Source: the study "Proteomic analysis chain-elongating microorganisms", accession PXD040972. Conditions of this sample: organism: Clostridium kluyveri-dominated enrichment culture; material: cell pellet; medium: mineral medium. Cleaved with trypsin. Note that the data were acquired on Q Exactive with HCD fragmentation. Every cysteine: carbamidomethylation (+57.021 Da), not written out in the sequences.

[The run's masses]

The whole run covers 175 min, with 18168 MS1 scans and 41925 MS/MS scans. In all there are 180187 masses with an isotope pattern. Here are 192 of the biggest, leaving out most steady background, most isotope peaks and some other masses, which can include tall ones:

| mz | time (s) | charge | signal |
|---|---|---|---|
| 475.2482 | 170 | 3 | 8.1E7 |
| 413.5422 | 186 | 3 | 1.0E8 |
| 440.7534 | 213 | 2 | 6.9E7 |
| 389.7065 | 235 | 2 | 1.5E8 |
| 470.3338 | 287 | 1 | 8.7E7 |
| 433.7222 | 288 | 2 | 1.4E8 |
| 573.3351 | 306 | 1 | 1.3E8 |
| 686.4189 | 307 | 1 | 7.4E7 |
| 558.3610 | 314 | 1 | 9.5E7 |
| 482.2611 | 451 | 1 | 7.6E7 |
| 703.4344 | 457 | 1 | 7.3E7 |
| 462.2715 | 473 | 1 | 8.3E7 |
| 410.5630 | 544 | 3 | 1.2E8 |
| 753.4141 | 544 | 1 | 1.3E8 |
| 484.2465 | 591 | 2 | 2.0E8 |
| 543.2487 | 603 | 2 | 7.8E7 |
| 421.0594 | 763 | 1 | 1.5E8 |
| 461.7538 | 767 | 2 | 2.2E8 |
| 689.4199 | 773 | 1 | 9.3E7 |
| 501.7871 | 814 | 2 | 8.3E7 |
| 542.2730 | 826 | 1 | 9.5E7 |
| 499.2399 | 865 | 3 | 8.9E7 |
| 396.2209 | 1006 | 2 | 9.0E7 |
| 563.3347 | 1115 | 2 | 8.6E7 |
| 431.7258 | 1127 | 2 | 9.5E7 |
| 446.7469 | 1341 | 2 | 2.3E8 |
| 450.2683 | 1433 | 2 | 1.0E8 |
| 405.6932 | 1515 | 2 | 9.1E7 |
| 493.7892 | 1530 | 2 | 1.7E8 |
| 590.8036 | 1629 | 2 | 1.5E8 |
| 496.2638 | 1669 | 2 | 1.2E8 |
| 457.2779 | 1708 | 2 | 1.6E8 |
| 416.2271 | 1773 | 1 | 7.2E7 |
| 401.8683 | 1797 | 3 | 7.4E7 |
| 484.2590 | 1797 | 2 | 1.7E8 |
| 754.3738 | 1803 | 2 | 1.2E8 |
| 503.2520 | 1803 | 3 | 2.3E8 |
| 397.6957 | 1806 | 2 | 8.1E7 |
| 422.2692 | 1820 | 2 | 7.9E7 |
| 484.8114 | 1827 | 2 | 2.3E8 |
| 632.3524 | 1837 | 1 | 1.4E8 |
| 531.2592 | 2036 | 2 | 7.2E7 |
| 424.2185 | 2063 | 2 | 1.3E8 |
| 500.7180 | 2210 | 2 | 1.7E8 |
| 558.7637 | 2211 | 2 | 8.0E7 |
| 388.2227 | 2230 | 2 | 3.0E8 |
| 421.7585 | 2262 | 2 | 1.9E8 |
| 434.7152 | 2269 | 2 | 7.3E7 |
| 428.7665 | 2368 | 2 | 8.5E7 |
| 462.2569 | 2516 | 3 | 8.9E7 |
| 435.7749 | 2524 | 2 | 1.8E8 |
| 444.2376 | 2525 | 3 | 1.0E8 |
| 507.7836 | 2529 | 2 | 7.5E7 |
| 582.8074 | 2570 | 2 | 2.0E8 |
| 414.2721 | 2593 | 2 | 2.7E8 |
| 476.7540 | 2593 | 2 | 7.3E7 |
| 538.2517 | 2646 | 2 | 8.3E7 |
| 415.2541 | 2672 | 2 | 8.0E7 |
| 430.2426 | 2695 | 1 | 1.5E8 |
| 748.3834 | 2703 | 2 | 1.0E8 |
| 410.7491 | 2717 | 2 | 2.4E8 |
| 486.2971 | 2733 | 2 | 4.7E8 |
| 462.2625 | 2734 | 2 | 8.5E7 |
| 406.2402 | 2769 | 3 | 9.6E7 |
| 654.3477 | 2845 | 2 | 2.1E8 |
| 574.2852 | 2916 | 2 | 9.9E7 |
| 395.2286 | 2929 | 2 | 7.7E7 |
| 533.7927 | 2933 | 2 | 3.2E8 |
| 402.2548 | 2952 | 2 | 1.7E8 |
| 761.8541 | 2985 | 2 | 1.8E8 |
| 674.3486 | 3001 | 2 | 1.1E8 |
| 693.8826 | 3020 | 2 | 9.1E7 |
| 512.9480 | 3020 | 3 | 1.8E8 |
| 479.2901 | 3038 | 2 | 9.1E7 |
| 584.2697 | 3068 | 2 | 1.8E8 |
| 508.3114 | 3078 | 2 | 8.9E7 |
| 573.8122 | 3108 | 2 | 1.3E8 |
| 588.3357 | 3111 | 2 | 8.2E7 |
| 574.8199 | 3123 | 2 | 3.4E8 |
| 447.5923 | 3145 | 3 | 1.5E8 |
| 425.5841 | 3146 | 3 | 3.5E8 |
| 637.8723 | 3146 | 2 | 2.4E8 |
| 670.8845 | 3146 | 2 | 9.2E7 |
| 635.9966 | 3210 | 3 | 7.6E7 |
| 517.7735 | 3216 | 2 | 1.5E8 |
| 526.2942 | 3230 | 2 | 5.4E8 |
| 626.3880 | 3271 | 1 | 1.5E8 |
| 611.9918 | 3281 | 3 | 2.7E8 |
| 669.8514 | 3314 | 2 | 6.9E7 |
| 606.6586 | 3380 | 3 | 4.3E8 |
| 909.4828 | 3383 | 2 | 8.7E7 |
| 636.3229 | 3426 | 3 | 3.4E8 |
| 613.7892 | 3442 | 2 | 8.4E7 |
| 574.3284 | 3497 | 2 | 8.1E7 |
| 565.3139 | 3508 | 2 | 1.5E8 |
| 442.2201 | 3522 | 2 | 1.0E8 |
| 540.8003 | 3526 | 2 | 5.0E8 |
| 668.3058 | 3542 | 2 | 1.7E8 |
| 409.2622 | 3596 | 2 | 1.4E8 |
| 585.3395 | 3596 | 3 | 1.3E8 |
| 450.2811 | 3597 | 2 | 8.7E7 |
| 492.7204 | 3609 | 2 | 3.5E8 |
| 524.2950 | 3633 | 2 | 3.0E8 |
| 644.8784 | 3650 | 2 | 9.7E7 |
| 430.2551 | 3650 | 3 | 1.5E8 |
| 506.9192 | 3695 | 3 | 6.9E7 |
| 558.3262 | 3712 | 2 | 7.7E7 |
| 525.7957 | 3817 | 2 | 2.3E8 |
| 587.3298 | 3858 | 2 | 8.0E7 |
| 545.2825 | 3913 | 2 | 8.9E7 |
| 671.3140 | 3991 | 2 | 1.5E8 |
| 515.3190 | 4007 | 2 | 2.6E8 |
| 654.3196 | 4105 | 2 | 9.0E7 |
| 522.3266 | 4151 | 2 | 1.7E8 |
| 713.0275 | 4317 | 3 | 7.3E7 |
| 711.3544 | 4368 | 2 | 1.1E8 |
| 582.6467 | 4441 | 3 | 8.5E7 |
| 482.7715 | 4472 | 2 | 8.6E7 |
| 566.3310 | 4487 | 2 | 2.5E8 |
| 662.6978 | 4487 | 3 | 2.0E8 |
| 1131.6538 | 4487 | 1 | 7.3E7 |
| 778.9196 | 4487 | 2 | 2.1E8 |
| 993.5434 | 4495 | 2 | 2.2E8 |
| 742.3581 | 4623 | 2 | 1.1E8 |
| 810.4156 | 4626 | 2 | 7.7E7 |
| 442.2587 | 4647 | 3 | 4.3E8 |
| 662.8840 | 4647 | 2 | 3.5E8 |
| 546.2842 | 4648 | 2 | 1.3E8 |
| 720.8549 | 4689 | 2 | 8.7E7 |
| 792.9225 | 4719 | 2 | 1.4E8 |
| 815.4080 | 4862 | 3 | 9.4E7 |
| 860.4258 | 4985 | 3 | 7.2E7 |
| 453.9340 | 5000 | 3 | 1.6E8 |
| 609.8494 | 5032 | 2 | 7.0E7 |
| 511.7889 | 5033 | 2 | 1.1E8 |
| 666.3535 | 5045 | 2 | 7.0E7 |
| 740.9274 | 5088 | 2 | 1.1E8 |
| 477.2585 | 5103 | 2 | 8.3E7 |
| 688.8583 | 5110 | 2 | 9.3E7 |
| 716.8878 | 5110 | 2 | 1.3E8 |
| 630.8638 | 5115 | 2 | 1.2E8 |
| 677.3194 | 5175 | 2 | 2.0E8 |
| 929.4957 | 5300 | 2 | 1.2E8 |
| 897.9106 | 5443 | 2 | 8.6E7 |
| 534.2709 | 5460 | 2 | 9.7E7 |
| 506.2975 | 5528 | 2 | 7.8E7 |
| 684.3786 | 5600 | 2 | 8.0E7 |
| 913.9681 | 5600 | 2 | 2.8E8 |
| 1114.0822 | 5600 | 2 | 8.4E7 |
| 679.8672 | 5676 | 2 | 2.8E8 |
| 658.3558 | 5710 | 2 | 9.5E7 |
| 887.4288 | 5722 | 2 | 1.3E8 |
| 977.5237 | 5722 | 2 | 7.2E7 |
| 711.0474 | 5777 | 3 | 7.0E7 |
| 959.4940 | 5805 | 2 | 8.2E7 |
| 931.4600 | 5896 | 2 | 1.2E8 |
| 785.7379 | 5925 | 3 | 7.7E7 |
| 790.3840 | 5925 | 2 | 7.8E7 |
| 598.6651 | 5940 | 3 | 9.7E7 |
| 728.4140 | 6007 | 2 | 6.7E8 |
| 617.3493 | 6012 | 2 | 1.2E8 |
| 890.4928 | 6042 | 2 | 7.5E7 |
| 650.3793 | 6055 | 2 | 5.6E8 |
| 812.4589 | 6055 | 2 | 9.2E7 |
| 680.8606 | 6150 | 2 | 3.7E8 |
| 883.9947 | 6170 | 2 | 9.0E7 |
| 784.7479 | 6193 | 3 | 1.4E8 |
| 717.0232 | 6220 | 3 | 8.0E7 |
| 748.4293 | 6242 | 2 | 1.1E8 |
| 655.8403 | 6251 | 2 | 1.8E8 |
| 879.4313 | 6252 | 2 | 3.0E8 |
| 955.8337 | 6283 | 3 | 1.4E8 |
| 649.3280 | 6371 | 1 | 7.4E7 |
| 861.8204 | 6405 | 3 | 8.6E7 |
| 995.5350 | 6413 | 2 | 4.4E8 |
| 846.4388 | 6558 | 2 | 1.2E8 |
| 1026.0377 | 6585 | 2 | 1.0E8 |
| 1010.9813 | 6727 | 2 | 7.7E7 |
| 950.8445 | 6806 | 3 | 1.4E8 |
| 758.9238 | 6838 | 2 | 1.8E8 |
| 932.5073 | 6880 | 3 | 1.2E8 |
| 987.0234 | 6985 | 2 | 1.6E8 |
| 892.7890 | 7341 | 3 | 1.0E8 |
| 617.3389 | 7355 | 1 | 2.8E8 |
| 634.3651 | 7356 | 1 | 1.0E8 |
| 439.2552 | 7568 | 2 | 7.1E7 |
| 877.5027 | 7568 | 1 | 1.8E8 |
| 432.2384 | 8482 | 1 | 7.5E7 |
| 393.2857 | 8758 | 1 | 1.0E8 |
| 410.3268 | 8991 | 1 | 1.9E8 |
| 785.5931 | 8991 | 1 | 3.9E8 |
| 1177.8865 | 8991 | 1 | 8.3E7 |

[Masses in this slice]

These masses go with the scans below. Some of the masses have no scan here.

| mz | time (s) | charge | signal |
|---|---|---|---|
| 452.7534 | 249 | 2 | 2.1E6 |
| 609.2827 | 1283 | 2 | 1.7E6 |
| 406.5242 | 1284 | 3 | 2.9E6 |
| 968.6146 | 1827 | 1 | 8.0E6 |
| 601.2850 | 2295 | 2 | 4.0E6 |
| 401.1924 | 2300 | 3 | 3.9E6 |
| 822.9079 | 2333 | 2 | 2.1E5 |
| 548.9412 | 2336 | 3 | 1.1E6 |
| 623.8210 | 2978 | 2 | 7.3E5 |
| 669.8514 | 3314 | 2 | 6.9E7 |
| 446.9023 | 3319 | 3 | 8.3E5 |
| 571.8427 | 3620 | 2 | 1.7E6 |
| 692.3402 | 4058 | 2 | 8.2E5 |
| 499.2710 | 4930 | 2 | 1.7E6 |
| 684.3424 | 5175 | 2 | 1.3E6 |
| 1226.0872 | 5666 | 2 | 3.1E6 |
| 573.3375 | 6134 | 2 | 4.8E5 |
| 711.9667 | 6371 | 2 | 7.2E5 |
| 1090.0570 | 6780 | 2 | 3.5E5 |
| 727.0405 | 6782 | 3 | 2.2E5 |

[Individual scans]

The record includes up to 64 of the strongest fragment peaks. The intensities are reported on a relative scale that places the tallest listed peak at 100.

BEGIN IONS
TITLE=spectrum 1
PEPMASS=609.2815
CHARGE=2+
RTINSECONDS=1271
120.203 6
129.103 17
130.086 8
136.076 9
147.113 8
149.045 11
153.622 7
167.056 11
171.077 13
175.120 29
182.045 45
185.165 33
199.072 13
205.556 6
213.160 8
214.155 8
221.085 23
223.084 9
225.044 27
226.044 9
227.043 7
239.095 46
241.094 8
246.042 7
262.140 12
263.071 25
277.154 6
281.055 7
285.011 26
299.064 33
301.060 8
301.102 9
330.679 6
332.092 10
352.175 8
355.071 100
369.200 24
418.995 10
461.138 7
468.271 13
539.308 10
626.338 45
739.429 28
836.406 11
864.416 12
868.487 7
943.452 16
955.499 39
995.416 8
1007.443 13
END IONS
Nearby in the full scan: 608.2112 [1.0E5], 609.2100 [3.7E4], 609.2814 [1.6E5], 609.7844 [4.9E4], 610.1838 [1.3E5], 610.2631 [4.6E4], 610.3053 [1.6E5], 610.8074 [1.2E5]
Identified fragments:
- y1+ +R, 175.120
- y3+ +GH, 369.200
- y4+ +V, 468.271
- y5+ +A, 539.308
- y6+ +S, 626.338
- y7+ +I, 739.429
- y9+ +SE, 955.499
- b2+ +DM[Oxidation], 263.071
- y3-NH3+, 352.175
- b2-CH4SO+, 199.072
- b3-H2O+, 332.092
- b4-H2O+, 461.138
Top candidate: DM[Oxidation]SEISAVGHR (prob. 0.99)

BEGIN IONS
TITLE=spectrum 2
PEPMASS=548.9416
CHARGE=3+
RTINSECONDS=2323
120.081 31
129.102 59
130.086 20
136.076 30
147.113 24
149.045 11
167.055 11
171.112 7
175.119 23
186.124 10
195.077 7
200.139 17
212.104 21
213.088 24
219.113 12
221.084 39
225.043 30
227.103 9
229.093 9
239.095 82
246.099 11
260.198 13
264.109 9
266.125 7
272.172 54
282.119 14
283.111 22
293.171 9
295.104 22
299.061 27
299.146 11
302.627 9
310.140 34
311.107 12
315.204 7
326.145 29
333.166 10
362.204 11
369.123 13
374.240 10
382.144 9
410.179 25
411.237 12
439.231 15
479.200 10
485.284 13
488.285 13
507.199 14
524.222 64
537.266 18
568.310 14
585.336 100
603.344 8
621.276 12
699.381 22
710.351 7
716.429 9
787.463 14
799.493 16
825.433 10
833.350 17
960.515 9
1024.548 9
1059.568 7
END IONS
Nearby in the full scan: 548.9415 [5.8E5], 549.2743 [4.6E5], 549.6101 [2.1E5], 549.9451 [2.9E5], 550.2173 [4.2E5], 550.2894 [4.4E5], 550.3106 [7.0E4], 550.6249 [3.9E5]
Identified fragments:
- y1+ +K, 147.113
- y2+ +L, 260.198
- y3+ +N, 374.240
- y4+ +N, 488.285
- y5+ +P, 585.336
- y5++, 293.171
- y6+ +N, 699.381
- y9+ +PDL, 1024.548
- b3+ +GSH, 282.119
- b4+ +Q, 410.179
- b5+ +N, 524.222
- b6+ +P, 621.276
- b8+ +PD, 833.350
- y1-H2O+, 129.102
- y1-NH3+, 130.086
- y5-NH3+, 568.310
- b3-H2O+, 264.109
- b5-NH3+, 507.199
- b6-NH3++, 302.627
- internal-PPD, 310.140
- internal-NPN, 326.145
- internal-LNPN, 439.231
- internal-PPDLN, 537.266
Top candidate: GSHQNPPDLNPNNLK (prob. 0.99)

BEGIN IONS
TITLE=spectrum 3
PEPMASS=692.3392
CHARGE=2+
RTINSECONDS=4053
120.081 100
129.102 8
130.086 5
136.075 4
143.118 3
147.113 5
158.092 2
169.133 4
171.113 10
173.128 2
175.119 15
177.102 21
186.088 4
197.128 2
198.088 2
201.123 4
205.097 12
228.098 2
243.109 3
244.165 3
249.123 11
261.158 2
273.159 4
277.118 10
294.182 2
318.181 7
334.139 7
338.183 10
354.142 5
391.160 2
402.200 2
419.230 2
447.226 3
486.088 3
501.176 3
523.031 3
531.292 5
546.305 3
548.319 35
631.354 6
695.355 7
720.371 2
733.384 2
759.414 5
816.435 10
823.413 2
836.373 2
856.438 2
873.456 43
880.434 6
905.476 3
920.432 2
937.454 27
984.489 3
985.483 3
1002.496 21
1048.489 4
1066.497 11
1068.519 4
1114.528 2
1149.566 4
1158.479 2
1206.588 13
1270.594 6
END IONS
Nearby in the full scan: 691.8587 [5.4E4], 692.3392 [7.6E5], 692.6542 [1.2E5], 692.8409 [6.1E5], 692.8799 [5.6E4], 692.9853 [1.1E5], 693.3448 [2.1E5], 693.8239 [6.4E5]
Identified fragments:
- y1+ +R, 175.119
- y2+ +Y, 338.183
- y4+ +PL, 548.319
- y5+ +M[Oxidation], 695.355
- y6+ +Q, 823.413
- y7+ +G, 880.434
- y8+ +G, 937.454
- y9+ +E, 1066.497
- y11+ +GF, 1270.594
- b2+ +IG, 171.113
- b3+ +F, 318.181
- b4+ +E, 447.226
- y1-NH3+, 158.092
- y4-NH3+, 531.292
- y5-CH4SO+, 631.354
- y6-CH4SO+, 759.414
- y7-CH4SO+, 816.435
- y8-CH4SO+, 873.456
- y8-NH3+, 920.432
- y9-CH4SO+, 1002.496
- y9-H2O+, 1048.489
- y10-CH4SO+, 1149.566
- y11-CH4SO+, 1206.588
- a2+, 143.118
- a4+, 419.230
- internal-GF-CO, 177.102
- internal-GQ, 186.088
- internal-GF, 205.097
- internal-GGQ, 243.109
- internal-FE-CO, 249.123
- internal-FE, 277.118
- internal-GFE, 334.139
- internal-GFEG, 391.160
- imm F, 120.081
- imm Y, 136.075
Top candidate: IGFEGGQM[Oxidation]PLYR (prob. 0.99)

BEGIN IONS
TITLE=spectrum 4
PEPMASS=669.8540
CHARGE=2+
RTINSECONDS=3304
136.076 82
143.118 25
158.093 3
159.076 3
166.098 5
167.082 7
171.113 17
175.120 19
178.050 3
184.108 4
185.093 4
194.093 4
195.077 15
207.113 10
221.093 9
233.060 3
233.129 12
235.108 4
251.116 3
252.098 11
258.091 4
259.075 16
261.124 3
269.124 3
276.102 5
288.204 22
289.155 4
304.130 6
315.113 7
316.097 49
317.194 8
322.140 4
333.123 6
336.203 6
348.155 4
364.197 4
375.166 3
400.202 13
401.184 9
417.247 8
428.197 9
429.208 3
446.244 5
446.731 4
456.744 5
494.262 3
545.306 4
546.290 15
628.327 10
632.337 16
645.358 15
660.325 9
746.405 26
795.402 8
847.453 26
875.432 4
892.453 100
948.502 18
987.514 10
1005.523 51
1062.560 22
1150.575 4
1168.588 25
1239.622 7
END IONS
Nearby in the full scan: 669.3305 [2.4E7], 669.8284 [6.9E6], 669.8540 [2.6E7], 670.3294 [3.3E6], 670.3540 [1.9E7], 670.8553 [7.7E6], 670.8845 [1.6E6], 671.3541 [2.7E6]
Identified fragments:
- y1+ +R, 175.120
- y2+ +I, 288.204
- y3+ +E, 417.247
- y4+ +E, 546.290
- y5+ +V, 645.358
- y6+ +T, 746.405
- y7+ +T, 847.453
- y8+ +T, 948.502
- y9+ +G, 1005.523
- y10+ +Y, 1168.588
- y11+ +A, 1239.622
- b2+ +VA, 171.113
- y1-NH3+, 158.093
- y5-NH3+, 628.327
- y9-H2O+, 987.514
- y9-H2O++, 494.262
- y10-H2O+, 1150.575
- a2+, 143.118
- internal-GT, 159.076
- internal-AY-CO, 207.113
- internal-YG, 221.093
- internal-AY, 235.108
- internal-YGT-H2O, 304.130
- internal-YGT, 322.140
- imm Y, 136.076
Top candidate: VAYGTTTVEEIR (prob. 0.90)
Probable co-eluting peptide: QM[Oxidation]GLPYSVEAAR [z=2] - b2+ 276.102, y3+ 317.194, b3+ 333.123, y5+ 545.306, y6+ 632.337, y7+ 795.402, y8+ 892.453, y10+ 1062.560

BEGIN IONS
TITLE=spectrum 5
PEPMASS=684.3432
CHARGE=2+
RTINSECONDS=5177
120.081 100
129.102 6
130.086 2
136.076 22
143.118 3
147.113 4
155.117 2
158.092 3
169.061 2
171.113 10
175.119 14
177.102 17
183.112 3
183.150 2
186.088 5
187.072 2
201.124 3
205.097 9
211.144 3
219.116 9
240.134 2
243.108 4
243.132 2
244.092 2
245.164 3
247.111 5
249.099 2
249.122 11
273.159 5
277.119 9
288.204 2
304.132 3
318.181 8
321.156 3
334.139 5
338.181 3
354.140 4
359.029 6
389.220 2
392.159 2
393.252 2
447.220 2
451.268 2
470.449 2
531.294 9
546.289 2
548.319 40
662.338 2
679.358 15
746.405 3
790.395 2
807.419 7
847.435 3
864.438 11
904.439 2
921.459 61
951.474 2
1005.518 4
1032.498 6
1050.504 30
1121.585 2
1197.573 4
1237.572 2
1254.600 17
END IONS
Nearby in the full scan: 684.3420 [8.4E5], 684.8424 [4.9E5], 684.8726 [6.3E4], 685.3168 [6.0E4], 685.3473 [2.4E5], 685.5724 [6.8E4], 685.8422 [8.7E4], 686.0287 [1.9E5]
Relative to scan 3, the neutral mass is about 15.99 Da lighter. Shared peaks include that scan's b2+, b3+, b4+, y1+, y2+ and y4+. Moved by the same mass: that scan's y5+ to 679.358, y6+ to 807.419, y7+ to 864.438, y8+ to 921.459, y9+ to 1050.504.
Identified fragments:
- y1+ +R, 175.119
- y2+ +Y, 338.181
- y3+ +L, 451.268
- y4+ +P, 548.319
- y5+ +M, 679.358
- y6+ +Q, 807.419
- y7+ +G, 864.438
- y8+ +G, 921.459
- y9+ +E, 1050.504
- y10+ +F, 1197.573
- y11+ +G, 1254.600
- b2+ +IG, 171.113
- b3+ +F, 318.181
- b4+ +E, 447.220
- y1-NH3+, 158.092
- y2-NH3+, 321.156
- y4-NH3+, 531.294
- y5-NH3+, 662.338
- y6-NH3+, 790.395
- y8-NH3+, 904.439
- y9-H2O+, 1032.498
- y11-NH3+, 1237.572
- a2+, 143.118
- internal-EG-H2O, 169.061
- internal-GF-CO, 177.102
- internal-PL-CO, 183.150
- internal-GQ, 186.088
- internal-EG, 187.072
- internal-GF, 205.097
- internal-PL, 211.144
- internal-GGQ, 243.108
- internal-EGG, 244.092
- internal-FE-CO, 249.122
- internal-FE, 277.119
- internal-GFE, 334.139
- imm F, 120.081
- imm Y, 136.076
Top candidate: IGFEGGQMPLYR (prob. 0.99)

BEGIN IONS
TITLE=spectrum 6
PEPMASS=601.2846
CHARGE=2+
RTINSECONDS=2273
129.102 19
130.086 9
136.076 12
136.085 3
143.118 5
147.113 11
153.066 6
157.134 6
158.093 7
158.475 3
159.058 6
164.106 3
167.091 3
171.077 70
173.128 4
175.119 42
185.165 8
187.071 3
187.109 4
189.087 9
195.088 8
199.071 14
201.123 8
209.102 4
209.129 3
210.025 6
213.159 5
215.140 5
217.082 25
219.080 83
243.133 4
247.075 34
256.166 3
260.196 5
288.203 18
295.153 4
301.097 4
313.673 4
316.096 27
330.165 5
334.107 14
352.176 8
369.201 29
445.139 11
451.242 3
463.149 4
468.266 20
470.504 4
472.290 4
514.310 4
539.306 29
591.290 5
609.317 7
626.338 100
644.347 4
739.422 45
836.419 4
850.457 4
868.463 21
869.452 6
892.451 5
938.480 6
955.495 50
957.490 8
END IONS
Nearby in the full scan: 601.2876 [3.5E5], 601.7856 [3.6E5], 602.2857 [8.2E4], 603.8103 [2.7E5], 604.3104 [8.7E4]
Relative to scan 1, the neutral mass is about 15.99 Da lighter. Recurring here: that scan's y1+, y3+, y4+, y5+, y6+, y7+ and y9+. Moved by the same mass: that scan's b2+ to 247.075.
Identified fragments:
- y1+ +R, 175.119
- y3+ +GH, 369.201
- y4+ +V, 468.266
- y5+ +A, 539.306
- y6+ +S, 626.338
- y6++, 313.673
- y7+ +I, 739.422
- y8+ +E, 868.463
- y9+ +S, 955.495
- b2+ +DM, 247.075
- b3+ +S, 334.107
- b4+ +E, 463.149
- y1-NH3+, 158.093
- y2-NH3+, 295.153
- y3-NH3+, 352.176
- y4-NH3+, 451.242
- y6-NH3+, 609.317
- y8-H2O+, 850.457
- b3-H2O+, 316.096
- b4-H2O+, 445.139
- a2+, 219.080
- internal-IS-CO, 173.128
- internal-SE-CO, 189.087
- internal-GH, 195.088
- internal-SE-H2O, 199.071
- internal-IS, 201.123
- internal-EI-CO, 215.140
- internal-SE, 217.082
- internal-EI, 243.133
- internal-SEI, 330.165
Top candidate: DMSEISAVGHR (prob. 0.99)

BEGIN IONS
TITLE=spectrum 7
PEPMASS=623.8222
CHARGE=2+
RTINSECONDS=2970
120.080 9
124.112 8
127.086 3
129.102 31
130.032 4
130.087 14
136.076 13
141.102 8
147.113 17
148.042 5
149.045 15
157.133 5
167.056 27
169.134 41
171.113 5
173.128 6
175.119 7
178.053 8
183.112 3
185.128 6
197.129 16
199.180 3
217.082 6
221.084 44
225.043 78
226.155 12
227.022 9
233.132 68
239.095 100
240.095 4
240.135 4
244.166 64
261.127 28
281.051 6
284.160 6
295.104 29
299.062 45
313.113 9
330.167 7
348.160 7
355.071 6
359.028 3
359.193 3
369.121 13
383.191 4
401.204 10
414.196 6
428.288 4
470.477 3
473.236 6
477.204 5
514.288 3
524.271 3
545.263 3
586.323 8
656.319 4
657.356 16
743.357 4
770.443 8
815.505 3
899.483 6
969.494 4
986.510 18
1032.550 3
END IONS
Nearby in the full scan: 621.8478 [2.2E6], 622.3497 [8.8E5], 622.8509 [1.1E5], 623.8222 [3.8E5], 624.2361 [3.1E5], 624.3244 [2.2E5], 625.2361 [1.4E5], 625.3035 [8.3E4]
Identified fragments:
- y1+ +K, 147.113
- y2+ +P, 244.166
- y3+ +D, 359.193
- y4+ +N, 473.236
- y5+ +I, 586.323
- y6+ +A, 657.356
- y7+ +I, 770.443
- y8+ +E, 899.483
- y9+ +S, 986.510
- b2+ +M[Oxidation]L, 261.127
- b3+ +S, 348.160
- b4+ +E, 477.204
- y1-H2O+, 129.102
- y1-NH3+, 130.087
- y2-H2O+, 226.155
- y9-NH3+, 969.494
- b2-CH4SO+, 197.129
- b3-CH4SO+, 284.160
- a2+, 233.132
- internal-LSE, 330.167
- internal-SEIA, 401.204
- internal-AIND, 414.196
Top candidate: M[Oxidation]LSEIAINDPK (prob. 0.99)

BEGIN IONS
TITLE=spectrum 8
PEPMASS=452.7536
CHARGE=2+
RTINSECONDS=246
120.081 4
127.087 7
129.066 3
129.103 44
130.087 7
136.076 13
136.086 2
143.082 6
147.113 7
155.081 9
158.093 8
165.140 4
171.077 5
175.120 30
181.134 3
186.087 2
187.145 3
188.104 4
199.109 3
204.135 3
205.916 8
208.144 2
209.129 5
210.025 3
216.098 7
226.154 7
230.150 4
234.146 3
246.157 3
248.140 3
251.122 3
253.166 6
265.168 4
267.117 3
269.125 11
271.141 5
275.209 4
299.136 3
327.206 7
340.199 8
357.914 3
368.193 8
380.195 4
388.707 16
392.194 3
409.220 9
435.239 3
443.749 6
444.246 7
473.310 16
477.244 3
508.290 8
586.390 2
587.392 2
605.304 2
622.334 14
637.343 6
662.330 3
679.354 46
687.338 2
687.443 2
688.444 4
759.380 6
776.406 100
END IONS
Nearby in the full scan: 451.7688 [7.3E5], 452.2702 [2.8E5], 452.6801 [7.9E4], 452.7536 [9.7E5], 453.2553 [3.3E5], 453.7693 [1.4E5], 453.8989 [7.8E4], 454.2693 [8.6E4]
Identified fragments:
- y1+ +R, 175.120
- y2+ +A, 246.157
- y3+ +Y, 409.220
- y4+ +V, 508.290
- y5+ +N, 622.334
- y6+ +G, 679.354
- y7+ +P, 776.406
- y7++, 388.707
- b2+ +KP, 226.154
- y1-NH3+, 158.093
- y3-NH3+, 392.194
- y5-NH3+, 605.304
- y6-NH3+, 662.330
- y7-NH3+, 759.380
- b2-H2O+, 208.144
- b2-NH3+, 209.129
- b3-H2O+, 265.168
- b4-NH3+, 380.195
- prec-H2O++, 443.749
- prec-NH3++, 444.246
- internal-PG-CO, 127.087
- internal-PG, 155.081
- internal-PGN, 269.125
- internal-GNV, 271.141
- internal-PGNV, 368.193
- imm Y, 136.076
Top candidate: KPGNVYAR (prob. 0.99)

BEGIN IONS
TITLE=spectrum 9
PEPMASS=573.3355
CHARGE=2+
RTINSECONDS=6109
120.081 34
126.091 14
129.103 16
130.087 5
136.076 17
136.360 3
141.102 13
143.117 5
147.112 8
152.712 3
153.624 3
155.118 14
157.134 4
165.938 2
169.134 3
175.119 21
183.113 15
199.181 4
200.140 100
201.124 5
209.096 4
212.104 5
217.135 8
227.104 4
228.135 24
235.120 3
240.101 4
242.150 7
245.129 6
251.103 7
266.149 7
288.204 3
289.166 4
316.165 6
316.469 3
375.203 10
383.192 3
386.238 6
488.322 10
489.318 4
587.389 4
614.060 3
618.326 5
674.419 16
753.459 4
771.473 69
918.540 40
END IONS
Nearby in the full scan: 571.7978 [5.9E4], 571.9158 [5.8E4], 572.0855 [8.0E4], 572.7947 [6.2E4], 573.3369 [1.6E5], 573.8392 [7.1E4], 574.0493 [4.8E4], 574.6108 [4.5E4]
Identified fragments:
- y1+ +R, 175.119
- y2+ +I, 288.204
- y4+ +LS, 488.322
- y5+ +V, 587.389
- y6+ +S, 674.419
- y7+ +P, 771.473
- y7++, 386.238
- y8+ +F, 918.540
- b2+ +NI, 228.135
- b3+ +F, 375.203
- y7-H2O+, 753.459
- a2+, 200.140
- internal-LS-H2O, 183.113
- internal-LS, 201.124
- internal-FP-CO, 217.135
- internal-FP, 245.129
- imm F, 120.081
Top candidate: NIFPSVLSIR (prob. 0.99)

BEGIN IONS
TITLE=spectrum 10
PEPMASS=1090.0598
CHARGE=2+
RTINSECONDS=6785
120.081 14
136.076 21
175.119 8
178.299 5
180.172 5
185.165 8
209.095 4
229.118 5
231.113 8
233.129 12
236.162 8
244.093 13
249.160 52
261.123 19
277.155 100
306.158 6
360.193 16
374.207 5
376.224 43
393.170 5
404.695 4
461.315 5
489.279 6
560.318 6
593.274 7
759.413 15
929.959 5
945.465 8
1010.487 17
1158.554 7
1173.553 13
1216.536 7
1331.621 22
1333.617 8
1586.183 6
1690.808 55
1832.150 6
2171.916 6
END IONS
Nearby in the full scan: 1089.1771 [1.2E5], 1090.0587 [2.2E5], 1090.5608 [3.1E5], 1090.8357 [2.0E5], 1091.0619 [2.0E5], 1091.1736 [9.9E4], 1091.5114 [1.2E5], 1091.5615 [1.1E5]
Identified fragments:
- y1+ +R, 175.119
- y5+, 560.318
- y9+, 1010.487
- y10+ +Y, 1173.553
- y12+ +SA, 1331.621
- y15+ +PYV, 1690.808
- b2+ +YI, 277.155
- b3+ +V, 376.224
- a2+, 249.160
- internal-PY-CO, 233.129
- internal-PY, 261.123
- internal-PYV, 360.193
- internal-IPY, 374.207
- imm Y, 136.076
Top candidate: YIVIPYVSAYGYTESLANR (prob. 0.99)

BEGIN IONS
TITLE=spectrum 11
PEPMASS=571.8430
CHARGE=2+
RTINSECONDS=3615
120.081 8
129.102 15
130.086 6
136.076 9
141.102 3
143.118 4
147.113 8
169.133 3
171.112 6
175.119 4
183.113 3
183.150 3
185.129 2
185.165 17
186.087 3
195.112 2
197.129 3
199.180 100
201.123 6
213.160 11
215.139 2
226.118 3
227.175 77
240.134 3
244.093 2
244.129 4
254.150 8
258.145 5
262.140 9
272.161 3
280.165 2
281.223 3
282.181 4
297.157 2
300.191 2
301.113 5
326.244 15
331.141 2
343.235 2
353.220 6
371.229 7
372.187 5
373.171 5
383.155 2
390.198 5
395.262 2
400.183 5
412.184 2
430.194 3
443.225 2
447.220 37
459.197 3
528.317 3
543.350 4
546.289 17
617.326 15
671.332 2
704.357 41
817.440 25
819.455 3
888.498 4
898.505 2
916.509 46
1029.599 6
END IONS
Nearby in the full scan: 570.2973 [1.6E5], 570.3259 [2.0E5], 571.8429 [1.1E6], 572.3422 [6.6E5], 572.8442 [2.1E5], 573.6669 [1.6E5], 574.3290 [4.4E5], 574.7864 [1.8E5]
Identified fragments:
- y1+ +K, 147.113
- y2+ +D, 262.140
- y3+ +Q, 390.198
- y4+ +G, 447.220
- y5+ +V, 546.289
- y6+ +A, 617.326
- y7+ +S, 704.357
- y8+ +L, 817.440
- y9+ +V, 916.509
- y10+ +I, 1029.599
- b2+ +II, 227.175
- b3+ +V, 326.244
- y1-H2O+, 129.102
- y1-NH3+, 130.086
- y2-H2O+, 244.129
- y3-H2O+, 372.187
- y3-NH3+, 373.171
- y4-NH3+, 430.194
- y9-H2O+, 898.505
- a2+, 199.180
- internal-AV-CO, 143.118
- internal-AV, 171.112
- internal-LS-H2O, 183.113
- internal-IV-CO, 185.165
- internal-GQ, 186.087
- internal-LS, 201.123
- internal-IV, 213.160
- internal-SAV-H2O, 240.134
- internal-QD, 244.093
- internal-LSA-H2O, 254.150
- internal-SAV, 258.145
- internal-LSA, 272.161
- internal-VLS-H2O, 282.181
- internal-VLS, 300.191
- internal-GQD, 301.113
- internal-VLSA, 371.229
- internal-VGQD, 400.183
Top candidate: IIVLSAVGQDK (prob. 0.99)

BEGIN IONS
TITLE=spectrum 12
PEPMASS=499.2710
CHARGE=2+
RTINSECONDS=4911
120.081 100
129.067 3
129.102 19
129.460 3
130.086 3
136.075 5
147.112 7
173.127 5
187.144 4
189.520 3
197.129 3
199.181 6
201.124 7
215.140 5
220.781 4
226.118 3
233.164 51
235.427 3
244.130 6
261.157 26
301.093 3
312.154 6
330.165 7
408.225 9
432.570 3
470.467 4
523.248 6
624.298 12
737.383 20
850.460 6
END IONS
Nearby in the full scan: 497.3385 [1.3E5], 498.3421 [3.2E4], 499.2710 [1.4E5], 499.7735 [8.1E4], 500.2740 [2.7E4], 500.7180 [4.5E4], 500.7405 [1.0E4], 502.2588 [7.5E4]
Identified fragments:
- y1+ +K, 147.112
- y3+ +FN, 408.225
- y4+ +D, 523.248
- y5+ +T, 624.298
- y7+ +LL, 850.460
- b2+ +FL, 261.157
- b6+, 737.383
- y1-H2O+, 129.102
- y1-NH3+, 130.086
- y2-NH3+, 244.130
- a2+, 233.164
- internal-LT-CO, 187.144
- internal-LT-H2O, 197.129
- internal-LT, 215.140
- internal-LTD-H2O, 312.154
- internal-LTD, 330.165
- imm F, 120.081
Top candidate: FLLTDFNK (prob. 0.99)

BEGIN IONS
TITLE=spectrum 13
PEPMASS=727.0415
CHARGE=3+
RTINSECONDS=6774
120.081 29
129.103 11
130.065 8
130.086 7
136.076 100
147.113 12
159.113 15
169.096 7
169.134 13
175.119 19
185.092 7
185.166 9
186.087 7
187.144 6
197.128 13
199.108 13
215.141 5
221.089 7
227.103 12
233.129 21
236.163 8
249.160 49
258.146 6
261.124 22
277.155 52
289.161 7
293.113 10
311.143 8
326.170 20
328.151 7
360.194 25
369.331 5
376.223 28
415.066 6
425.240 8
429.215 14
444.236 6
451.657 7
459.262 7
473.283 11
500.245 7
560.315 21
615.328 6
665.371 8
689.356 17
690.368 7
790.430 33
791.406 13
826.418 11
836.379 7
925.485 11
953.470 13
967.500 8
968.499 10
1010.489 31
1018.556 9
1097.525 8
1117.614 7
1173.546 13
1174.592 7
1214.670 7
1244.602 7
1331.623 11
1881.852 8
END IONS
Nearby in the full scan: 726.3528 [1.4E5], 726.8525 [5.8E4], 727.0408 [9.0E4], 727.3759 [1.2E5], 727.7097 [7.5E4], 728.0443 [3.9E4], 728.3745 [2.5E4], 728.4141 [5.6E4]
Same neutral mass as scan 10, at another charge and at about the same time. Shared peaks include scan 10's b2+, b3+, y1+, y5+, y9+, y10+ and y12+.
Identified fragments:
- y1+ +R, 175.119
- y2+ +N, 289.161
- y4+ +LA, 473.283
- y5+ +S, 560.315
- y6+ +E, 689.356
- y8+ +YT, 953.470
- y9+ +G, 1010.489
- y10+ +Y, 1173.546
- y11+ +A, 1244.602
- y12+ +S, 1331.623
- b2+ +YI, 277.155
- b3+ +V, 376.223
- a2+, 249.160
- internal-AN, 186.087
- internal-PY-CO, 233.129
- internal-VSA, 258.146
- internal-PY, 261.124
- internal-PYV, 360.194
- imm Y, 136.076
Top candidate: YIVIPYVSAYGYTESLANR (prob. 0.99)

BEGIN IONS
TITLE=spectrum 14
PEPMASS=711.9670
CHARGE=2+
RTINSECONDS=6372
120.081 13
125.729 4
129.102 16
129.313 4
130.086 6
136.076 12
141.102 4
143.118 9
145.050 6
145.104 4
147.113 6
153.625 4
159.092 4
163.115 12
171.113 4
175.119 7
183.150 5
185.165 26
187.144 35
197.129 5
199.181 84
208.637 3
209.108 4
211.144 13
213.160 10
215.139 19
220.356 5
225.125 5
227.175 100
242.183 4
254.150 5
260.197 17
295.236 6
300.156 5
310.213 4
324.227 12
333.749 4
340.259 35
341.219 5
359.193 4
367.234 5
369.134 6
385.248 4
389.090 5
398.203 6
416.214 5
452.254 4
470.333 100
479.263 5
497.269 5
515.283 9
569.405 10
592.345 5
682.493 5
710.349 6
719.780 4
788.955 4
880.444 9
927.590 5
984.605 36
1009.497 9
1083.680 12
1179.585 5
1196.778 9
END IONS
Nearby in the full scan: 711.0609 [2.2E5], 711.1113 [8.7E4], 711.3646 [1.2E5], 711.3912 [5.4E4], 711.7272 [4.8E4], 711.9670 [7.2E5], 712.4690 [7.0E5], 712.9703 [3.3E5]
Identified fragments:
- y1+ +K, 147.113
- y2+ +I, 260.197
- y4+ +PI, 470.333
- y5+ +V, 569.405
- y6+ +L, 682.493
- y9+ +GST, 927.590
- y10+ +G, 984.605
- y11+ +V, 1083.680
- b2+ +II, 227.175
- b3+ +L, 340.259
- y1-H2O+, 129.102
- y1-NH3+, 130.086
- a2+, 199.181
- internal-PI-CO, 183.150
- internal-LV-CO, 185.165
- internal-TL-CO, 187.144
- internal-VP, 197.129
- internal-PI, 211.144
- internal-LV, 213.160
- internal-TL, 215.139
- internal-LVP, 310.213
- internal-PII, 324.227
- internal-GSTL, 359.193
Top candidate: IILVGGSTLVPIIK (prob. 0.99)

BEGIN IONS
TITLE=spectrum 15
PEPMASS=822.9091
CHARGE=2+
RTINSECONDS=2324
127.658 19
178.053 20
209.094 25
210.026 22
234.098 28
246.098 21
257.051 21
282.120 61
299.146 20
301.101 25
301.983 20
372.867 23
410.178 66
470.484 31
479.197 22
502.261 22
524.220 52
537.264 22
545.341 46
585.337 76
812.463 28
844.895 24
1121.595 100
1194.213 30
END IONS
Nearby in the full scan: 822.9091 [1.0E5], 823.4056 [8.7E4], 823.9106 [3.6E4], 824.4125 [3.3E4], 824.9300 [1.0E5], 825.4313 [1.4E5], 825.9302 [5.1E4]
Same neutral mass as scan 2, in a different charge state and at about the same time. The peaks in common include that scan's b3+, b4+, b5+ and y5+.
Identified fragments:
- y5+, 585.337
- y7+ +LN, 812.463
- y10+ +PPD, 1121.595
- b3+ +GSH, 282.120
- b4+ +Q, 410.178
- b5+ +N, 524.220
- internal-PPDLN, 537.264
Top candidate: GSHQNPPDLNPNNLK (prob. 0.90)

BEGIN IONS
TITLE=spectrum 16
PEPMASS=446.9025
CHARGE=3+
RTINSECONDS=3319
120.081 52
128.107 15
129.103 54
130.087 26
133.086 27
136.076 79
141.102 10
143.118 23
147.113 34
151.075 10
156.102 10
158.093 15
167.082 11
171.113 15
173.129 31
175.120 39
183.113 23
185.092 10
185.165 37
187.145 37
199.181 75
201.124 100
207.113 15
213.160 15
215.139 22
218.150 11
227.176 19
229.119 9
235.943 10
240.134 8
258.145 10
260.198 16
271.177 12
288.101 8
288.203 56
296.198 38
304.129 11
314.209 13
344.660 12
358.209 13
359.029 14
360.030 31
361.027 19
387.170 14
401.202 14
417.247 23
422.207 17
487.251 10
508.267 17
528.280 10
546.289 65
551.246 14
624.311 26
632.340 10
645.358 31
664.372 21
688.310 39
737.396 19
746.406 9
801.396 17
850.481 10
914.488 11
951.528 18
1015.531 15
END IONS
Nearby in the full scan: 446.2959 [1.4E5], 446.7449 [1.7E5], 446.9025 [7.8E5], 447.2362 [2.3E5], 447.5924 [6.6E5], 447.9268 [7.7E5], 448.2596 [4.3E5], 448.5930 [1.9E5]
Same neutral mass as scan 4, in a different charge state and at about the same time. Recurring here: that scan's b2+, y1+, y2+, y3+, y4+, y5+ and y6+.
Identified fragments:
- y1+ +R, 175.120
- y2+ +I, 288.203
- y3+ +E, 417.247
- y4+ +E, 546.289
- y5+ +V, 645.358
- y6+ +T, 746.406
- b2+ +VA, 171.113
- y1-NH3+, 158.093
- y2-NH3+, 271.177
- y4-H2O+, 528.280
- a2+, 143.118
- imm Y, 136.076
Top candidate: VAYGTTTVEEIR (prob. 0.99)
Probable co-eluting peptide: ILVTLLHEM[Oxidation]QK [z=3] - y1+ 147.113, b2+ 227.176, y3+ 422.207, y5+ 688.310, y6+ 801.396, y8+ 1015.531

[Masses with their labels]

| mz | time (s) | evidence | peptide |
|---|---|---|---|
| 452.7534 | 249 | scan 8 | KPGNVYAR |
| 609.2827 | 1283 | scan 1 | DM[Oxidation]SEISAVGHR |
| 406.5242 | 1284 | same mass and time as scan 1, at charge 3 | DM[Oxidation]SEISAVGHR |
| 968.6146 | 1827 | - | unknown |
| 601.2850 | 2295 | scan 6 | DMSEISAVGHR |
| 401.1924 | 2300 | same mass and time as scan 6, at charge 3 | DMSEISAVGHR |
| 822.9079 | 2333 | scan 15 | GSHQNPPDLNPNNLK |
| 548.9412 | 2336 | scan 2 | GSHQNPPDLNPNNLK |
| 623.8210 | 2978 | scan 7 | M[Oxidation]LSEIAINDPK |
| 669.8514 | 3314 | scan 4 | VAYGTTTVEEIR |
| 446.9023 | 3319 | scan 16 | VAYGTTTVEEIR |
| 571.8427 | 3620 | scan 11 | IIVLSAVGQDK |
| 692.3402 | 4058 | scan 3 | IGFEGGQM[Oxidation]PLYR |
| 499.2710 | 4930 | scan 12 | FLLTDFNK |
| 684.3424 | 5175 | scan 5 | IGFEGGQMPLYR |
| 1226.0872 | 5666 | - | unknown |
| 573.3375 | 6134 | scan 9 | NIFPSVLSIR |
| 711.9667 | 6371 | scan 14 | IILVGGSTLVPIIK |
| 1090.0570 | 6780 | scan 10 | YIVIPYVSAYGYTESLANR |
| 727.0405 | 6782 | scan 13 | YIVIPYVSAYGYTESLANR |